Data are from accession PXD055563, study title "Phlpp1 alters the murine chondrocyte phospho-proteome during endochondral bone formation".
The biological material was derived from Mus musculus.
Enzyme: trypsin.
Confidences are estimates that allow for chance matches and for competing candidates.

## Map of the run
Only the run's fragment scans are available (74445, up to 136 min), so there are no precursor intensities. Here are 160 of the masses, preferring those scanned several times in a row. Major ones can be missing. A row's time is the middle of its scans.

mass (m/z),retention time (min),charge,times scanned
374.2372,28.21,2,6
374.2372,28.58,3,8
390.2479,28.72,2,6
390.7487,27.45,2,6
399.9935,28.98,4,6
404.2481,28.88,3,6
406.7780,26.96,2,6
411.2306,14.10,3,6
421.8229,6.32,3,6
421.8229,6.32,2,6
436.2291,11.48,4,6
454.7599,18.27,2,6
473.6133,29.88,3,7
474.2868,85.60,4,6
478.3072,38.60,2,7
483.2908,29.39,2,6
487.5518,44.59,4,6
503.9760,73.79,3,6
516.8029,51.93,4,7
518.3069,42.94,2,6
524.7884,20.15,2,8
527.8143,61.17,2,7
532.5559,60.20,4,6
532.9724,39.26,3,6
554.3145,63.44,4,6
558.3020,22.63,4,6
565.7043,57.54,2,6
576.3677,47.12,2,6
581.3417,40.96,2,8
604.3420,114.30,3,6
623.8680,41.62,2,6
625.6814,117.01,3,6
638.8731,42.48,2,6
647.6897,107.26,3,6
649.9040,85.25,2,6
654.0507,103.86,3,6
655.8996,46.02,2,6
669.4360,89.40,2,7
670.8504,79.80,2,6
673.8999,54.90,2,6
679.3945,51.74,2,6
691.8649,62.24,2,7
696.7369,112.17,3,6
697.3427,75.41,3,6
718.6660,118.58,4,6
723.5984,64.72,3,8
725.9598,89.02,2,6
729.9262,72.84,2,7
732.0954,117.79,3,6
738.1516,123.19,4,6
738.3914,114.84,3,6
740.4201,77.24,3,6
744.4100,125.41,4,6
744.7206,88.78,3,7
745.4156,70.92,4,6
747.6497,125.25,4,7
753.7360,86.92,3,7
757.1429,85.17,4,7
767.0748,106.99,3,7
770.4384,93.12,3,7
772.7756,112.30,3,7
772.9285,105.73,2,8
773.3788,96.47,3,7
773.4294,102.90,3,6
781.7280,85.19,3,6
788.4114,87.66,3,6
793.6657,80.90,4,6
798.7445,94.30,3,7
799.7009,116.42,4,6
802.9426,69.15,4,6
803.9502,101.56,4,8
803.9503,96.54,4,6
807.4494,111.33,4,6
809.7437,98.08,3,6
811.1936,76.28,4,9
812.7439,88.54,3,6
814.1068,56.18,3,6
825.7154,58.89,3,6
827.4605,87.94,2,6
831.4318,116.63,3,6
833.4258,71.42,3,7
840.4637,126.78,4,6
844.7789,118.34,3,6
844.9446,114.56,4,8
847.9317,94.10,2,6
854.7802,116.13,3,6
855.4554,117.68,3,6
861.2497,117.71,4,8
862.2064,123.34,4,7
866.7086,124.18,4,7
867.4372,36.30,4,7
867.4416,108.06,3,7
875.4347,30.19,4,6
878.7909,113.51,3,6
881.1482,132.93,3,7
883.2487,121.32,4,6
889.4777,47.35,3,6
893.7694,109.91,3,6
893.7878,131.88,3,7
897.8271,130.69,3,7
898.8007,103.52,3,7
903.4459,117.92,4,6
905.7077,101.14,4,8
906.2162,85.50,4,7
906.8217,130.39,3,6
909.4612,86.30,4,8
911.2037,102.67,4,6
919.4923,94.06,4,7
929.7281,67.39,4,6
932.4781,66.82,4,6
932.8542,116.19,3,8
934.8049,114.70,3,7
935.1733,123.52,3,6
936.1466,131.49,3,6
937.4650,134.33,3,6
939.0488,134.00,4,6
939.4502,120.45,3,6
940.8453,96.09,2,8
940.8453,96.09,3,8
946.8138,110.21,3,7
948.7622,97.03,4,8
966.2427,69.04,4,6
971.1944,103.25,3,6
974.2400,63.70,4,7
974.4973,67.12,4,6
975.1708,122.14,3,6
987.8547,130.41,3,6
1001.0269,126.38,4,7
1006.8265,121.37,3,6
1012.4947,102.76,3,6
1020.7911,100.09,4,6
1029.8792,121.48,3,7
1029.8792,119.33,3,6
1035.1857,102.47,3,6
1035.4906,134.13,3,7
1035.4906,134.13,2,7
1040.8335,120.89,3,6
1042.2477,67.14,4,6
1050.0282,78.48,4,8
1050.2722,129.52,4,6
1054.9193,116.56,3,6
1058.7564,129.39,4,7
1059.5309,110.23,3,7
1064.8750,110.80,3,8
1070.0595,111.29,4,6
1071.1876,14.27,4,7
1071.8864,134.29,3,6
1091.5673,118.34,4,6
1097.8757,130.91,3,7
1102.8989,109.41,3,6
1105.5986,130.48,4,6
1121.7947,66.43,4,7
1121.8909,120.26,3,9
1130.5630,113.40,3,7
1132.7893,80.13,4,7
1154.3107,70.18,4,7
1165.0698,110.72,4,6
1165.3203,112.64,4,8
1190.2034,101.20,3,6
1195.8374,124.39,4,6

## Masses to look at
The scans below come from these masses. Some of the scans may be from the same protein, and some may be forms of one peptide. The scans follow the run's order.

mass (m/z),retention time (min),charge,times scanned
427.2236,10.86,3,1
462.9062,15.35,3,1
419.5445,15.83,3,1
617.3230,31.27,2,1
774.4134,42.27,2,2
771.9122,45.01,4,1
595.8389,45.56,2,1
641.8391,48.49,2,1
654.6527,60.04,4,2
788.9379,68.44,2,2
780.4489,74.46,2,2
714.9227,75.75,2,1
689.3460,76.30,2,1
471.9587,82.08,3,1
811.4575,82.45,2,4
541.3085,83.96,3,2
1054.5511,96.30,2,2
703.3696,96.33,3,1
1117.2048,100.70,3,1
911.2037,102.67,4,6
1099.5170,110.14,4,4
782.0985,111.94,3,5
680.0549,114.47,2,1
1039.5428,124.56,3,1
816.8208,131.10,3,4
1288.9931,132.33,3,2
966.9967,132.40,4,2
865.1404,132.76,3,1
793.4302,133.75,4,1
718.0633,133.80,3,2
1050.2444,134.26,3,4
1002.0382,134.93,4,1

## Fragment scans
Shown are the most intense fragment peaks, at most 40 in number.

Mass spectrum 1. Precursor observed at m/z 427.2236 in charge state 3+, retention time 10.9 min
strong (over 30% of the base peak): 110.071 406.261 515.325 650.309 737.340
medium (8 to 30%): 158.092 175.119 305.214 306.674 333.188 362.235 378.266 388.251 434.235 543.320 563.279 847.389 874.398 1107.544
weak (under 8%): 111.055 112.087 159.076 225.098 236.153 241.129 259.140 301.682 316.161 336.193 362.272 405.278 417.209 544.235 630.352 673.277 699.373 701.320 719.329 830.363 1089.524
Peak annotations:
y1	175.119
y3	333.188
y4	434.235
y5	563.279
y6	650.309
y7	737.340
y8	874.398
b1	406.261
b2	543.320
b3	630.352
y1-NH3	158.092
y2-NH3	259.140
y3-NH3	316.161
y4-NH3	417.209
y7-H2O	719.329
b3-H2O^2	306.674
b4-H2O	699.373
a1	378.266
a2	515.325
internal TG	159.076
internal HS	225.098
immonium H	110.071
immonium R-NH3	112.087
tag ion	305.214
Call: [TMTpro]-THSSETGTR, probability 0.99
From: Beta-gamma crystallin domain containing 3 (Crybg3, A0A338P6N4)

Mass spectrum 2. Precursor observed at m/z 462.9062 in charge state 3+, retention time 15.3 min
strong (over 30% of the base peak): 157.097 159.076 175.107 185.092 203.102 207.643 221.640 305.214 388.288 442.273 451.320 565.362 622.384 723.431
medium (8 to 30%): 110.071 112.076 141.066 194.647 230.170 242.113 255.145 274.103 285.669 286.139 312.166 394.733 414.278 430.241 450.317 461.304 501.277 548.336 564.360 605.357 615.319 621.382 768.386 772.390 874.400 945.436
Peak annotations:
y4	430.241
y5	501.277
y6	615.319
y9	874.400
y10	945.436
b1	442.273
b1^2	221.640
b3^2	285.669
b5	772.390
y2-NH3	255.145
y3-NH3	312.166
a1	414.278
immonium H	110.071
tag ion	305.214
Call: [TMTpro]-HAGSDNATGPR, probability 0.99
From: Vacuolar ATPase assembly protein VMA12 (Vma12, Q5SYH2)

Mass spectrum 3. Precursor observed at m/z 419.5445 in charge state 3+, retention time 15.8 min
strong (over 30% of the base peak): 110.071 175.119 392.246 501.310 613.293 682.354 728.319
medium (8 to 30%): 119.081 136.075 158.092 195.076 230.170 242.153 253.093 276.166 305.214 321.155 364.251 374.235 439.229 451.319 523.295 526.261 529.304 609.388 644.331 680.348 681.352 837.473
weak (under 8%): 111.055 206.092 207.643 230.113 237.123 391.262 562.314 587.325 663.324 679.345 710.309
Peak annotations:
y1	175.119
y3	439.229
y4	526.261
y5	613.293
y6	728.319
b1	392.246
b2	529.304
b3	644.331
y1-NH3	158.092
y2-NH3	321.155
y6-H2O	710.309
a1	364.251
a2	501.310
internal HD	253.093
immonium H	110.071
immonium Y	136.075
tag ion	305.214
Call: [TMTpro]-SHDSSTYR, probability 0.99
From: THO complex subunit 2 (Thoc2, B1AZI6)

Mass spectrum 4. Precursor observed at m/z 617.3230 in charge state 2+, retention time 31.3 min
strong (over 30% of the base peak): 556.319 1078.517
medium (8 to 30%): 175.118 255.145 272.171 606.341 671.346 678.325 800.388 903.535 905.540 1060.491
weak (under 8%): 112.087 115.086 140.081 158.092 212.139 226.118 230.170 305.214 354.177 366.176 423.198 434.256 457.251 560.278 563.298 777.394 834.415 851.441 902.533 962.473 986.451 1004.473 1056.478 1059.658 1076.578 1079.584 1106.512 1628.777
Peak annotations:
y1	175.118
y2	272.171
y4	457.251
y5	556.319
y6	671.346
y7	800.388
b1	434.256
b2	563.298
b3	678.325
b4	777.394
b5	834.415
b6	962.473
y1-NH3	158.092
y2-NH3	255.145
internal QP	226.118
immonium R-NH3	112.087
tag ion	305.214
Call: [TMTpro]-EEDVGQPR, probability 0.99
From: Diphosphomevalonate decarboxylase (Mvd, Q99JF5)

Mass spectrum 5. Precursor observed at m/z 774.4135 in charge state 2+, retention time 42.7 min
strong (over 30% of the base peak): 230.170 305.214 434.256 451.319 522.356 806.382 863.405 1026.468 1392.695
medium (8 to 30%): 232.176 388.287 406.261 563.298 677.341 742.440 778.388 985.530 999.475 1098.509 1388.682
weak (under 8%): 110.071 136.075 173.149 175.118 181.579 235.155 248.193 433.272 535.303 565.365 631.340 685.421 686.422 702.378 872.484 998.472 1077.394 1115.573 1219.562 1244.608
Peak annotations:
y1	451.319
y2	522.356
y3	685.421
y4	742.440
y6	985.530
b1	434.256
b2	563.298
b3	677.341
b4	806.382
b5	863.405
b6	1026.468
a1	406.261
a2	535.303
a4	778.388
a6	998.472
immonium Y	136.075
tag ion	305.214
Call: [TMTpro]-EENEGYAK[TMTpro], probability 0.99
From: THO complex subunit 2 (Thoc2, B1AZI6)

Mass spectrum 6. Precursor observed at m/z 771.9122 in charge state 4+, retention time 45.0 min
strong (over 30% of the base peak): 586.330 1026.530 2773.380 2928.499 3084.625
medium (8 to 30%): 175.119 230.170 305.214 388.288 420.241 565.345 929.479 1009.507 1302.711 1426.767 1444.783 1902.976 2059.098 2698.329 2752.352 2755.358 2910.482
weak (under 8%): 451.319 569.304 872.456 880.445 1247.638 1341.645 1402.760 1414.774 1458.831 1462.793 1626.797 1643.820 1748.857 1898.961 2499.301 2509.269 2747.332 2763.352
Peak annotations:
y1	175.119
y6	586.330
y9	872.456
y10	929.479
y11	1026.530
y12	1458.831
b1	420.241
b8	1626.797
b9	2059.098
b14	2499.301
y6-NH3	569.304
y11-NH3	1009.507
p	3084.625
tag ion	305.214
Call: [TMTpro]-DK[TMTpro]EEEEEEK[TMTpro]PGTGQPAGVSR, probability 0.90
From: Beta-gamma crystallin domain containing 3 (Crybg3, A0A338P6N4)

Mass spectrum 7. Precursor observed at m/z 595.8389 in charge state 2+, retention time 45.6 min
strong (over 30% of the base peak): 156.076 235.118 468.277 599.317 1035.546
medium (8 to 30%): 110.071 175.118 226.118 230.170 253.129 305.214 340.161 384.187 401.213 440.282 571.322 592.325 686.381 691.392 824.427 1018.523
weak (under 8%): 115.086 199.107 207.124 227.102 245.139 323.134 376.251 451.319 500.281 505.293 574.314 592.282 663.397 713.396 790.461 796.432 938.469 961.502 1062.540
Peak annotations:
y1	175.118
y3	401.213
y4	500.281
y6	686.381
b1	376.251
b2	505.293
b3	592.325
b4	691.392
b5	790.461
y3-NH3	384.187
b3-H2O	574.314
a4	663.397
tag ion	305.214
Call: [TMTpro]-AESVVPER, probability 0.99
From: Diphosphomevalonate decarboxylase (Mvd, Q99JF5)

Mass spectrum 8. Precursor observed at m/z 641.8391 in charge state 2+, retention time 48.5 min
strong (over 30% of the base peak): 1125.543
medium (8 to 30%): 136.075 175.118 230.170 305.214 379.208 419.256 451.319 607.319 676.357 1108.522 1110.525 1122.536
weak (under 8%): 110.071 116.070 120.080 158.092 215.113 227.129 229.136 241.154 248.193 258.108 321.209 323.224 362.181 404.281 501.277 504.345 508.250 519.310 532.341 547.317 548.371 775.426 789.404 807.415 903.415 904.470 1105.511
Peak annotations:
y1	175.118
y3	379.208
y4	508.250
y5	607.319
b1	419.256
b2	547.317
b3	676.357
b4	775.426
b5	904.470
y1-NH3	158.092
y2-NH3	215.113
y3-NH3	362.181
immonium F	120.080
tag ion	305.214
Call: [TMTpro]-NQEVEFGR, probability 0.99
From: Iron-responsive element-binding protein 2 (Ireb2, Q811J3)

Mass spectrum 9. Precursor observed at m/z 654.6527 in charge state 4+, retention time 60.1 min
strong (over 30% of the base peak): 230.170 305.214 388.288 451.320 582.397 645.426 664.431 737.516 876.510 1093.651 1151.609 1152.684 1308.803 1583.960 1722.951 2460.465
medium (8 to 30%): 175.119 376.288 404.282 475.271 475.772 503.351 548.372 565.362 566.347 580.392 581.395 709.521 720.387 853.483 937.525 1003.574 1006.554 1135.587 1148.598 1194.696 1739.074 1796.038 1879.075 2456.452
Peak annotations: none
Call: unassigned

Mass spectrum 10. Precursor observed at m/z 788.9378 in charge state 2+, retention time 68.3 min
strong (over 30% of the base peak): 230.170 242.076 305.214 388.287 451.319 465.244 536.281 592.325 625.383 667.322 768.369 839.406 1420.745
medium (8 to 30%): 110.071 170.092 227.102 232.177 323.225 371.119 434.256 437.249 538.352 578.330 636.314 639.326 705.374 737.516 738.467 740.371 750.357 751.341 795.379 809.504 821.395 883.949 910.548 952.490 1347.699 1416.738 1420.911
Peak annotations:
y1	451.319
y2	538.352
y3	625.383
y4	738.467
y5	809.504
y6	910.548
b1	465.244
b2	536.281
b3	667.322
b4	768.369
b5	839.406
b6	952.490
b4-H2O	750.357
b5-H2O	821.395
a1	437.249
a3	639.326
a4	740.371
tag ion	305.214
Call: [TMTpro]-C[Carbamidomethyl]AMTALSSK[TMTpro], probability 0.99
From: T-complex protein 1 subunit eta (Cct7, P80313)

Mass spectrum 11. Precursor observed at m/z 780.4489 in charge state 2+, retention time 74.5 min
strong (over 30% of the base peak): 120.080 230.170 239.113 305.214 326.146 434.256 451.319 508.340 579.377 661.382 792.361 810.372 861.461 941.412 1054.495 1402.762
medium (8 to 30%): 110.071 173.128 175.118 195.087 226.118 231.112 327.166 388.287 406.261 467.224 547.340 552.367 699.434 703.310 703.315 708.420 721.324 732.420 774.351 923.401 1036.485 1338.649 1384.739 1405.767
Peak annotations:
y1	451.319
y2	552.367
y3	699.434
b1	434.256
b2	547.340
b3	661.382
b4	732.420
b5	861.461
a1	406.261
immonium F	120.080
tag ion	305.214
Call: [TMTpro]-ELNAEFTK[TMTpro], probability 0.99
From: Chitinase-3-like protein 1 (Chi3l1, Q61362)

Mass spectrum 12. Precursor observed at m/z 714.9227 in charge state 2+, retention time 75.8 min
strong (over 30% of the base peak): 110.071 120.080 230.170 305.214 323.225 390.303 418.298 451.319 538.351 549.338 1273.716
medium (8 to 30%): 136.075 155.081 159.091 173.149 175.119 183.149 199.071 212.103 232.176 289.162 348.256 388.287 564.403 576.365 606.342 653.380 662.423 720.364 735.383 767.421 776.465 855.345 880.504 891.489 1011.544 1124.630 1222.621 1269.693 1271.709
Peak annotations:
y1	451.319
y2	538.351
y3	653.380
y4	767.421
y5	880.504
y6	1011.544
b1	418.298
b2	549.338
b3	662.423
b4	776.465
b5	891.489
a1	390.303
tag ion	305.214
Call: [TMTpro]-LMLNDSK[TMTpro], probability 0.99
From: E3 ubiquitin-protein ligase UBR2 (Ubr2, Q6WKZ8)

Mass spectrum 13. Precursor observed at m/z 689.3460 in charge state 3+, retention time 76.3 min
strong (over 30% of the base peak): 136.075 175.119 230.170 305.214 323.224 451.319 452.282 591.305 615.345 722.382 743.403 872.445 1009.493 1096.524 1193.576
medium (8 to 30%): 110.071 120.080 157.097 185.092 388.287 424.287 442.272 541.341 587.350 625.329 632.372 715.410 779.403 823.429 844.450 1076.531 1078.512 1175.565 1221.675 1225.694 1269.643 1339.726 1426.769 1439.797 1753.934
Peak annotations:
y1	175.119
y5	625.329
y6	722.382
y7	823.429
y9	1009.493
y10	1096.524
y11	1193.576
b1	452.282
b2	615.345
b3	743.403
b4	872.445
y10-H2O	1078.512
y11-H2O	1175.565
a1	424.287
a2	587.350
a3	715.410
a4	844.450
internal PS-CO	157.097
internal PS	185.092
immonium F	120.080
immonium Y	136.075
tag ion	305.214
Call: [TMTpro]-FYQEPSGETPSSLYR via the M+1 peak, probability 0.99
From: THO complex subunit 2 (Thoc2, B1AZI6)

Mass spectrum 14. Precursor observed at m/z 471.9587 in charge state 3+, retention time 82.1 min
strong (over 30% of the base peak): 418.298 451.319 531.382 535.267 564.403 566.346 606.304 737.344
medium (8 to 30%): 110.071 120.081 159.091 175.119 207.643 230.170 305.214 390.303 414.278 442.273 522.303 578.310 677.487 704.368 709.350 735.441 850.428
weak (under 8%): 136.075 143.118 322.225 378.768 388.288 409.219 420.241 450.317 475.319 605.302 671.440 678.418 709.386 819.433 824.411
Peak annotations:
y1	451.319
y2	566.346
b1	418.298
b2	531.382
b3	678.418
b4	735.441
b4-CH4SO	671.440
a1	390.303
tag ion	305.214
Call: [TMTpro]-IIM[Oxidation]GLDK[TMTpro], probability 0.99
From: Nuclear cap-binding protein subunit 2 (Ncbp2, Q9CQ49)

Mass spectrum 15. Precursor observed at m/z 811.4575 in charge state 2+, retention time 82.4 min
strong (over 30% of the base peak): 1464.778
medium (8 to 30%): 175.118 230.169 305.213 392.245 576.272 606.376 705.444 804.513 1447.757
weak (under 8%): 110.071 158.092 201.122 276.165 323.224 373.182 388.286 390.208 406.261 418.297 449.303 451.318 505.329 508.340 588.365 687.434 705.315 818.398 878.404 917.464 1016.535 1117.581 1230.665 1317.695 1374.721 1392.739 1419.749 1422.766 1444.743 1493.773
Peak annotations:
y1	175.118
y2	276.165
y3	390.208
y5	576.272
y6	705.315
y7	818.398
y8	917.464
y9	1016.535
y10	1117.581
y11	1230.665
b1	392.245
b2	505.329
b3	606.376
b4	705.444
b5	804.513
y1-NH3	158.092
y3-NH3	373.182
b3-H2O	588.365
b4-H2O	687.434
internal TV	201.122
tag ion	305.213
Call: [TMTpro]-SITVVLEGENTR, probability 0.99
From: DNA replication licensing factor MCM7 (Mcm7, Q61881)

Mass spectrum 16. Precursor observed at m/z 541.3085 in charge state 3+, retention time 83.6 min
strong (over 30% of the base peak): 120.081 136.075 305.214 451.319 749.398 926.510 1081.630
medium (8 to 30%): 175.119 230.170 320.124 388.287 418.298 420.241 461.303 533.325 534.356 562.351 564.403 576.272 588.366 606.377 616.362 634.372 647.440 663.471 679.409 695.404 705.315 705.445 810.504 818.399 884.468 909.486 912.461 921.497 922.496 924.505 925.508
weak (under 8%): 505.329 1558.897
The same neutral mass as scan 15, in a different charge state. Shared peaks include scan 15's b2, b3, b4, y1, y5, y6 and y7.
Peak annotations:
y1	175.119
y5	576.272
y6	705.315
y7	818.399
b2	505.329
b3	606.377
b4	705.445
b3-H2O	588.366
tag ion	305.214
Call: [TMTpro]-SITVVLEGENTR, probability 0.90
From: DNA replication licensing factor MCM7 (Mcm7, Q61881)

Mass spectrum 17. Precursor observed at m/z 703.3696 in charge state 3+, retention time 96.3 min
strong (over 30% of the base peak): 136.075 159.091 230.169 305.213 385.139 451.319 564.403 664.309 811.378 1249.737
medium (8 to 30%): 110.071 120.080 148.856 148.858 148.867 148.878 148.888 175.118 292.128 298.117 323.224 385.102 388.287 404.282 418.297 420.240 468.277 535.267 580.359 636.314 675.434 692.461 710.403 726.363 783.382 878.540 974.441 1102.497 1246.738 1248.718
Peak annotations:
y1	451.319
y2	564.403
y3	692.461
y4	878.540
b1	420.240
b2	535.267
b3	664.309
b4	811.378
b5	974.441
b6	1102.497
y3-NH3	675.434
a3	636.314
a4	783.382
internal YQ	292.128
immonium F	120.080
immonium Y	136.075
immonium W	159.091
tag ion	305.213
Call: [TMTpro]-DDEFYQQWQLK[TMTpro], probability 0.99
From: Alpha-ketoglutarate-dependent dioxygenase FTO (Fto, Q8BGW1)

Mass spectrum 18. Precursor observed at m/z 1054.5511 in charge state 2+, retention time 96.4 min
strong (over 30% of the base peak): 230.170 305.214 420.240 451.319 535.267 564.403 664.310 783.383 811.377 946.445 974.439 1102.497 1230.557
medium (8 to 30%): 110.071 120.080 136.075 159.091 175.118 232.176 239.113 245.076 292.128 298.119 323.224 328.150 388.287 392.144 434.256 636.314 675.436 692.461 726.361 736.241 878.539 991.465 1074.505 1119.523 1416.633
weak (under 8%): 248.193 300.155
The same neutral mass as scan 17, in a different charge state and at about the same time. Shared peaks include scan 17's b3, b4, b5, b6, y1, y2, y3 and y4.
Peak annotations:
y1	451.319
y2	564.403
y3	692.461
y4	878.539
b1	420.240
b2	535.267
b3	664.310
b4	811.377
b5	974.439
b6	1102.497
b7	1230.557
b8	1416.633
y3-NH3	675.436
a3	636.314
a4	783.383
a5	946.445
a6	1074.505
internal DE	245.076
internal YQ	292.128
internal DEF	392.144
immonium F	120.080
immonium Y	136.075
immonium W	159.091
tag ion	305.214
Call: [TMTpro]-DDEFYQQWQLK[TMTpro], probability 0.99
From: Alpha-ketoglutarate-dependent dioxygenase FTO (Fto, Q8BGW1)

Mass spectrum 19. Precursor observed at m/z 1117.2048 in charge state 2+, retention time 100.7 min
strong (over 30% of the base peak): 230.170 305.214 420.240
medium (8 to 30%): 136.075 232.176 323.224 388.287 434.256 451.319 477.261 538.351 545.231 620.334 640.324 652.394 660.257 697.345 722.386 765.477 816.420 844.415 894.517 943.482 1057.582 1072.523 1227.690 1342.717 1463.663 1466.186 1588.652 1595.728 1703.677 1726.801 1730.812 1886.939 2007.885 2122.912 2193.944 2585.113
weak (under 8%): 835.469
Peak annotations: none
Call: none found

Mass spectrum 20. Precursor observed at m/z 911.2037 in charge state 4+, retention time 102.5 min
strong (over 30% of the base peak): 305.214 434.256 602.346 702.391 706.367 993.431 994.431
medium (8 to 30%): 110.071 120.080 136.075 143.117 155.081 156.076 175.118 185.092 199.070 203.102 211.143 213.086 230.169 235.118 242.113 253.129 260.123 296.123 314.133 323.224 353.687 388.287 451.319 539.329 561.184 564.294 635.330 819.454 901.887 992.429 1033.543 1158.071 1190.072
Peak annotations: none
Call: no confident match

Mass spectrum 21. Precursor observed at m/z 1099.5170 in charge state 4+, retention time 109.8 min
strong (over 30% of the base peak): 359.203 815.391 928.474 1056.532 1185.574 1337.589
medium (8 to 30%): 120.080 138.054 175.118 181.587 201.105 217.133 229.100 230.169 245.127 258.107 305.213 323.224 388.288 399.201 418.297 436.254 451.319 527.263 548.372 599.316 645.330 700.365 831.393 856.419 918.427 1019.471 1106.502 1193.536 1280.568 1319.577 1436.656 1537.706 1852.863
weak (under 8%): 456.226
Peak annotations:
y1	175.118
y3	359.203
y6	645.330
y8	831.393
y9	918.427
y10	1019.471
y11	1106.502
y12	1193.536
y13	1280.568
y14	1337.589
y15	1436.656
y16	1537.706
y19	1852.863
b1	436.254
b2	599.316
b3	700.365
b4	815.391
b5	928.474
b6	1056.532
b7	1185.574
y2-NH3	245.127
y14-H2O	1319.577
internal PM-CO	201.105
internal PM	229.100
internal QE	258.107
internal PMLN	456.226
internal PMLNA	527.263
immonium F	120.080
tag ion	305.213
Call: [TMTpro]-MYTDIQEPMLNAAQEQFGGNPFATVGSSSTSGEGTQPSR, probability 0.99
From: Ubiquilin-2 (Ubqln2, Q9QZM0)

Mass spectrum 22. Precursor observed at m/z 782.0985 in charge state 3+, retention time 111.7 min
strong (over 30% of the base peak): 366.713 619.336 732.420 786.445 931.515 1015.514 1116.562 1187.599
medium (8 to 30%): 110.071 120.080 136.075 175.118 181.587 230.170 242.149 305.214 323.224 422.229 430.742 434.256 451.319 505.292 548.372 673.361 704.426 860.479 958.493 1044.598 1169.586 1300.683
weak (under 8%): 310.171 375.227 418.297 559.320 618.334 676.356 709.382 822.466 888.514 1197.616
Peak annotations:
y1	175.118
y5	559.320
y6	673.361
y7	786.445
y9	958.493
y10	1015.514
y11	1116.562
y12	1187.599
y13	1300.683
b1	434.256
b2	505.292
b3	619.336
b4	732.420
b5	860.479
b6	931.515
b7	1044.598
y12-H2O	1169.586
a4	704.426
internal LQ	242.149
tag ion	305.214
Call: [TMTpro]-EANLQALIATGGDINAAIER, probability 0.99
From: Ubiquilin-2 (Ubqln2, Q9QZM0) (or a close relative)

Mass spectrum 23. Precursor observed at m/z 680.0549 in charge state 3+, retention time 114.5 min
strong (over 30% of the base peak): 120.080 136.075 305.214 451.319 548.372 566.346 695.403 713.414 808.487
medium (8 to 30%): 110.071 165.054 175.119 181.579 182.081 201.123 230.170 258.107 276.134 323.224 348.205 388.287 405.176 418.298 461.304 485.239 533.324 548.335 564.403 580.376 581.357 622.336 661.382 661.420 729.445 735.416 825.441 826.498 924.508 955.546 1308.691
Peak annotations:
y1	451.319
y2	566.346
y3	713.414
y4	826.498
b2	580.376
b3	695.403
b3^2	348.205
b4	808.487
b5	955.546
y2-H2O	548.335
internal QE	258.107
internal FQ	276.134
internal FQE	405.176
internal K[TMTpro]DI	661.420
immonium F	120.080
tag ion	305.214
Call: FK[TMTpro]DIFQEIFDK[TMTpro], probability 0.99
From: Isocitrate dehydrogenase [NADP], mitochondrial (Idh2, P54071)

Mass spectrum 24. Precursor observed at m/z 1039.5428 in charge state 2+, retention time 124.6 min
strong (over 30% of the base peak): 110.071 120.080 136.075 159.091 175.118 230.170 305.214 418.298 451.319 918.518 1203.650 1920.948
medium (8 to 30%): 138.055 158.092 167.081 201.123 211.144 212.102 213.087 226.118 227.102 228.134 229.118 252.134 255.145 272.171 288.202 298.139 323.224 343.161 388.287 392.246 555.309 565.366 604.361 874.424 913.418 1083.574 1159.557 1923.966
Peak annotations:
y1	175.118
y2	272.171
y7	918.518
y10	1203.650
b1	392.246
b2	555.309
b5	874.424
b8	1159.557
y1-NH3	158.092
y2-NH3	255.145
internal LD-CO	201.123
internal LD	229.118
immonium F	120.080
immonium Y	136.075
immonium W	159.091
tag ion	305.214
Call: [TMTpro]-SYGFDGLDLAWLYPR via the M+1 peak, probability 0.85
From: Chitinase-3-like protein 1 (Chi3l1, Q61362)

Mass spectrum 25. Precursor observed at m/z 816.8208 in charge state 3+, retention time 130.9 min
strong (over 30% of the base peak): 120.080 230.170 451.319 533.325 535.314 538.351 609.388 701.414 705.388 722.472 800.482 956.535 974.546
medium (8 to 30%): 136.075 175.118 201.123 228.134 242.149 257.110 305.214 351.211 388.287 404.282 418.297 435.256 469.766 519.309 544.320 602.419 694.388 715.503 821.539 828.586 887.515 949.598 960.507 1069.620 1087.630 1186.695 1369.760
Peak annotations:
y1	451.319
b3	602.419
b4	715.503
b5	828.586
tag ion	305.214
Call: [TMTpro]-ALLLLLVGGVDQSPQGMK[TMTpro] via the M+1 peak, probability 0.25
From: DNA replication licensing factor MCM7 (Mcm7, Q61881), if the peptide is right

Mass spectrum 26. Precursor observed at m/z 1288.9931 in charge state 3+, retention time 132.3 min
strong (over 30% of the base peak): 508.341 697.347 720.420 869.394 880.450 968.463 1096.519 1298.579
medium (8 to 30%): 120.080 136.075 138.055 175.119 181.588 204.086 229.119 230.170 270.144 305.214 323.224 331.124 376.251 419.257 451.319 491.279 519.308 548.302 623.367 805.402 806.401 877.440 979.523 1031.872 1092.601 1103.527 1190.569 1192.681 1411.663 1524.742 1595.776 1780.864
Peak annotations:
y1	451.319
y2	508.341
y3	623.367
y4	720.420
y5	880.450
y6	979.523
y7	1092.601
b1	419.257
b3	697.347
b5	869.394
b6	968.463
b7	1096.519
b9	1298.579
b10	1411.663
b11	1524.742
b12	1595.776
b14	1780.864
internal DI	229.119
internal QSD	331.124
immonium F	120.080
immonium Y	136.075
tag ion	305.214
Call: [TMTpro]-NYDGDVQSDILAQGFGSLGLMTSVLVC[Carbamidomethyl]PDGK[TMTpro], probability 0.99
From: Isocitrate dehydrogenase [NADP], mitochondrial (Idh2, P54071)

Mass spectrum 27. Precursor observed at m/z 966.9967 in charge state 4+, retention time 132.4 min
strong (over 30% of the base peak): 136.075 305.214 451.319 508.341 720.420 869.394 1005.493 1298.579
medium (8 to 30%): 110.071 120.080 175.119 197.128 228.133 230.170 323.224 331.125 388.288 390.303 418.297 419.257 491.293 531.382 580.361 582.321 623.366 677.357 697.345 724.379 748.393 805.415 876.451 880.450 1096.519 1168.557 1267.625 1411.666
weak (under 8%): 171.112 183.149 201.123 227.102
The same neutral mass as scan 26, in a different charge state and at about the same time. The peaks in common include that scan's b7, b9, b10, y1, y2, y3, y4 and y5.
Peak annotations:
y1	451.319
y2	508.341
y3	623.366
y4	720.420
y5	880.450
b1	419.257
b2	582.321
b3	697.345
b5	869.394
b7	1096.519
b9	1298.579
b10	1411.666
internal LG	171.112
internal SL	201.123
internal VQ	228.133
internal QSD	331.125
immonium F	120.080
immonium Y	136.075
tag ion	305.214
Call: [TMTpro]-NYDGDVQSDILAQGFGSLGLMTSVLVC[Carbamidomethyl]PDGK[TMTpro], probability 0.90
From: Isocitrate dehydrogenase [NADP], mitochondrial (Idh2, P54071)

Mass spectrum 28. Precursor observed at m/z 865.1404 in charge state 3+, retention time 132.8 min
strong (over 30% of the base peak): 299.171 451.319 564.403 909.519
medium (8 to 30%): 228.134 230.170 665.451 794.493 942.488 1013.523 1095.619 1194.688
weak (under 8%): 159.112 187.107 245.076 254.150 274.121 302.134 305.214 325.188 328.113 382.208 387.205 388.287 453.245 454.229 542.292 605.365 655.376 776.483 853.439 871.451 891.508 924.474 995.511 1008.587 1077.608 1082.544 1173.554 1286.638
Peak annotations:
y1	451.319
y2	564.403
y3	665.451
y4	794.493
y5	909.519
y6	1008.587
y7	1095.619
y8	1194.688
b2	228.134
b3	299.171
b7	655.376
b9	871.451
b10	942.488
b11	1013.523
b12	1173.554
b13	1286.638
y4-H2O	776.483
y5-H2O	891.508
y7-H2O	1077.608
b9-H2O	853.439
b10-H2O	924.474
b11-H2O	995.511
internal VS-CO	159.112
internal VS	187.107
internal DE	245.076
internal C[Carbamidomethyl]L	274.121
internal SVD	302.134
internal C[Carbamidomethyl]LI	387.205
tag ion	305.214
Call: INALTAASEAAC[Carbamidomethyl]LIVSVDETIK[TMTpro], probability 0.99
From: T-complex protein 1 subunit eta (Cct7, P80313)

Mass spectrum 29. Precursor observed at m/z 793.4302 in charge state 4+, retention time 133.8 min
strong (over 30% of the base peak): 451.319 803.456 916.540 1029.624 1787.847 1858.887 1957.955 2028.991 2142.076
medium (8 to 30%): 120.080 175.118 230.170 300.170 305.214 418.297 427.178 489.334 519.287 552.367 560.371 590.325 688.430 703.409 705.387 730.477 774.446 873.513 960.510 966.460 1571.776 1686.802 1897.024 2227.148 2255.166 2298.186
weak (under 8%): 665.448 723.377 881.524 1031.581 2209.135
Peak annotations:
y1	175.118
y5	519.287
y6	590.325
y7	703.409
y8	774.446
y9	873.513
y11	1031.581
y16	1686.802
y17	1787.847
y18	1858.887
y19	1957.955
y20	2028.991
y21	2142.076
y22	2255.166
b1	418.297
b2	489.334
b3	560.371
b4	688.430
b5	803.456
b6	916.540
b7	1029.624
b15	1897.024
b18	2227.148
b19	2298.186
b18-H2O	2209.135
immonium F	120.080
tag ion	305.214
Call: [TMTpro]-IAAQDLLLAVATDFQNESAVALATAATR with a sodium ion in place of a proton (+21.982 Da) (unlocalised), probability 0.90
From: Importin-9 (Ipo9, Q91YE6)

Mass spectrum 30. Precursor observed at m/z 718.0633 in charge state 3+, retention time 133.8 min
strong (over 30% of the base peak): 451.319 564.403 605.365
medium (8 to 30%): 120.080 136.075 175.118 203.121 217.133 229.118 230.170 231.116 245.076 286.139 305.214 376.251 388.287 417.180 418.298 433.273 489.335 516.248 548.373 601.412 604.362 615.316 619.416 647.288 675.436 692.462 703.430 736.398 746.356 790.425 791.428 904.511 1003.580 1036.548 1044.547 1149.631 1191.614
Peak annotations:
y1	451.319
y2	564.403
y3	692.462
b2	231.116
b5	516.248
b6	615.316
b7	746.356
y3-NH3	675.436
a2	203.121
internal VDA	286.139
internal DAVM	417.180
tag ion	305.214
Call: MVVDAVMMLDELLQLK[TMTpro], probability 0.90
From: T-complex protein 1 subunit eta (Cct7, P80313)

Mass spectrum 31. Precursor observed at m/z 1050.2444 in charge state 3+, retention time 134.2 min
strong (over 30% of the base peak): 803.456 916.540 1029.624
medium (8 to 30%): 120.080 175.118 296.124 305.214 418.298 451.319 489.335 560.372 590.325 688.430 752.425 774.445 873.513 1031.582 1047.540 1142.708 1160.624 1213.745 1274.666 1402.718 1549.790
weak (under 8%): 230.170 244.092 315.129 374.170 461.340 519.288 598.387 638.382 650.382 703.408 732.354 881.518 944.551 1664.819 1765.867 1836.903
Against scan 29, the neutral mass is about 21.98 Da lighter. Recurring here: scan 29's b7, y1, y5, y6, y7, y8, y9 and y11. Moved by the same mass: scan 29's y16 to 1664.819, y17 to 1765.867, y18 to 1836.903.
Peak annotations:
y1	175.118
y5	519.288
y6	590.325
y7	703.408
y8	774.445
y9	873.513
y10	944.551
y11	1031.582
y12	1160.624
y13	1274.666
y14	1402.718
y15	1549.790
y16	1664.819
y17	1765.867
y18	1836.903
b1	418.298
b2	489.335
b3	560.372
b4	688.430
b5	803.456
b6	916.540
b7	1029.624
b8	1142.708
b9	1213.745
a2	461.340
internal QD	244.092
internal AQD	315.129
immonium F	120.080
tag ion	305.214
Call: [TMTpro]-IAAQDLLLAVATDFQNESAVALATAATR, probability 0.99
From: Importin-9 (Ipo9, Q91YE6)

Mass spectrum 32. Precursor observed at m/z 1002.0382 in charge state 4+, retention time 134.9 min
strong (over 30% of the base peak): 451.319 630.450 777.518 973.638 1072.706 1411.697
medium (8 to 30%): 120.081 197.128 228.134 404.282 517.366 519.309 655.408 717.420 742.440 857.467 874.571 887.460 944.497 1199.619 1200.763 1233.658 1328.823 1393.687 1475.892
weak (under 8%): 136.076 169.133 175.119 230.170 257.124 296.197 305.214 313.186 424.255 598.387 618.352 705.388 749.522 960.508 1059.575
Peak annotations:
y1	451.319
y2	598.387
y3	655.408
y4	742.440
y5	857.467
y6	944.497
y9	1199.619
y11	1411.697
b1	404.282
b2	517.366
b3	630.450
b4	777.518
b5	874.571
b6	973.638
b7	1072.706
b8	1200.763
b9	1328.823
b10	1475.892
y11-H2O	1393.687
a4	749.522
internal PV-CO	169.133
internal PV	197.128
internal VQ	228.134
internal QQ	257.124
internal PVV	296.197
internal QAL	313.186
internal PVVQ	424.255
immonium F	120.081
tag ion	305.214
Call: [TMTpro]-VLIFPVVQQFTEAFVQALQMPDGPTSDSGFK[TMTpro], probability 0.99
From: Importin-9 (Ipo9, Q91YE6)

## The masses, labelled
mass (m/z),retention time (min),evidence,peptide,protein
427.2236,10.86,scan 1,[TMTpro]-THSSETGTR,Crybg3
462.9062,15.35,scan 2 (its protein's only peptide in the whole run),[TMTpro]-HAGSDNATGPR,Vma12 (rests on one peptide)
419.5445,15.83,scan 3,[TMTpro]-SHDSSTYR,Thoc2
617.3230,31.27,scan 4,[TMTpro]-EEDVGQPR,Mvd
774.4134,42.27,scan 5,[TMTpro]-EENEGYAK[TMTpro],Thoc2
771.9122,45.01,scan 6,[TMTpro]-DK[TMTpro]EEEEEEK[TMTpro]PGTGQPAGVSR,Crybg3
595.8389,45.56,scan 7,[TMTpro]-AESVVPER,Mvd
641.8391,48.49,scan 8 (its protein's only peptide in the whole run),[TMTpro]-NQEVEFGR,Ireb2 (rests on one peptide)
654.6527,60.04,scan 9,unlabelled,-
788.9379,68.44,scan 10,[TMTpro]-C[Carbamidomethyl]AMTALSSK[TMTpro],Cct7
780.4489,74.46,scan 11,[TMTpro]-ELNAEFTK[TMTpro],Chi3l1
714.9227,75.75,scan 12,[TMTpro]-LMLNDSK[TMTpro],Ubr2
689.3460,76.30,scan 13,[TMTpro]-FYQEPSGETPSSLYR via the M+1 peak,Thoc2
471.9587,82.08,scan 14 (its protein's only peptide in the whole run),[TMTpro]-IIM[Oxidation]GLDK[TMTpro],Ncbp2 (rests on one peptide)
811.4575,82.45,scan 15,[TMTpro]-SITVVLEGENTR,Mcm7
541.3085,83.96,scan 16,[TMTpro]-SITVVLEGENTR,Mcm7
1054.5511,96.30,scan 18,[TMTpro]-DDEFYQQWQLK[TMTpro],Fto
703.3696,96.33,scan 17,[TMTpro]-DDEFYQQWQLK[TMTpro],Fto
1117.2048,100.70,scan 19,unlabelled,-
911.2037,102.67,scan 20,unlabelled,-
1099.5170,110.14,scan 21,[TMTpro]-MYTDIQEPMLNAAQEQFGGNPFATVGSSSTSGEGTQPSR,Ubqln2
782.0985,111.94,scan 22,[TMTpro]-EANLQALIATGGDINAAIER,Ubqln2 (or a close relative)
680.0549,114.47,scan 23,FK[TMTpro]DIFQEIFDK[TMTpro],Idh2
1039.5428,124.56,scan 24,[TMTpro]-SYGFDGLDLAWLYPR via the M+1 peak,Chi3l1
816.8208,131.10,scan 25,[TMTpro]-ALLLLLVGGVDQSPQGMK[TMTpro] via the M+1 peak (only a guess),"Mcm7, if the peptide is right"
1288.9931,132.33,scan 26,[TMTpro]-NYDGDVQSDILAQGFGSLGLMTSVLVC[Carbamidomethyl]PDGK[TMTpro],Idh2
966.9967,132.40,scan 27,[TMTpro]-NYDGDVQSDILAQGFGSLGLMTSVLVC[Carbamidomethyl]PDGK[TMTpro],Idh2
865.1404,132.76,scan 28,INALTAASEAAC[Carbamidomethyl]LIVSVDETIK[TMTpro],Cct7
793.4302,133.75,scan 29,[TMTpro]-IAAQDLLLAVATDFQNESAVALATAATR with a sodium ion in place of a proton (+21.982 Da); the site is not settled,Ipo9
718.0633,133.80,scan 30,MVVDAVMMLDELLQLK[TMTpro],Cct7
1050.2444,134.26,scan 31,[TMTpro]-IAAQDLLLAVATDFQNESAVALATAATR,Ipo9
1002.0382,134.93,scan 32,[TMTpro]-VLIFPVVQQFTEAFVQALQMPDGPTSDSGFK[TMTpro],Ipo9

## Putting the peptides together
- Scans 1 and 6: 2 peptides of Beta-gamma crystallin domain containing 3 (Crybg3, A0A338P6N4). These scans cover residues 27-46 and 2226-2234 of its 2952 residues.
- Scans 3, 5 and 13: 3 peptides of THO complex subunit 2 (Thoc2, B1AZI6). These scans cover residues 36-43, 167-174 and 254-268 of its 1594 residues.
- Scans 4 and 7: 2 peptides of Diphosphomevalonate decarboxylase (Mvd, Q99JF5). These scans cover residues 72-79 and 230-237 of its 401 residues.
- Scans 10, 28 and 30: 3 peptides of T-complex protein 1 subunit eta (Cct7, P80313). These scans cover residues 158-166, 178-193 and 500-521 of its 544 residues.
- Scans 11 and 24: 2 peptides of Chitinase-3-like protein 1 (Chi3l1, Q61362). These scans cover residues 138-152 and 165-172 of its 389 residues.
- Scans 21 and 22: 2 peptides of Ubiquilin-2 (Ubqln2, Q9QZM0). These scans cover residues 282-320 and 612-631 of its 638 residues. 1 of the peptides could also come from a close relative.
- Scans 23, 26 and 27: 2 peptides of Isocitrate dehydrogenase [NADP], mitochondrial (Idh2, P54071). These scans cover residues 262-272 and 310-340 of its 452 residues.
- Scans 29, 31 and 32: 2 peptides of Importin-9 (Ipo9, Q91YE6). These scans cover residues 235-265 and 400-427 of its 1041 residues.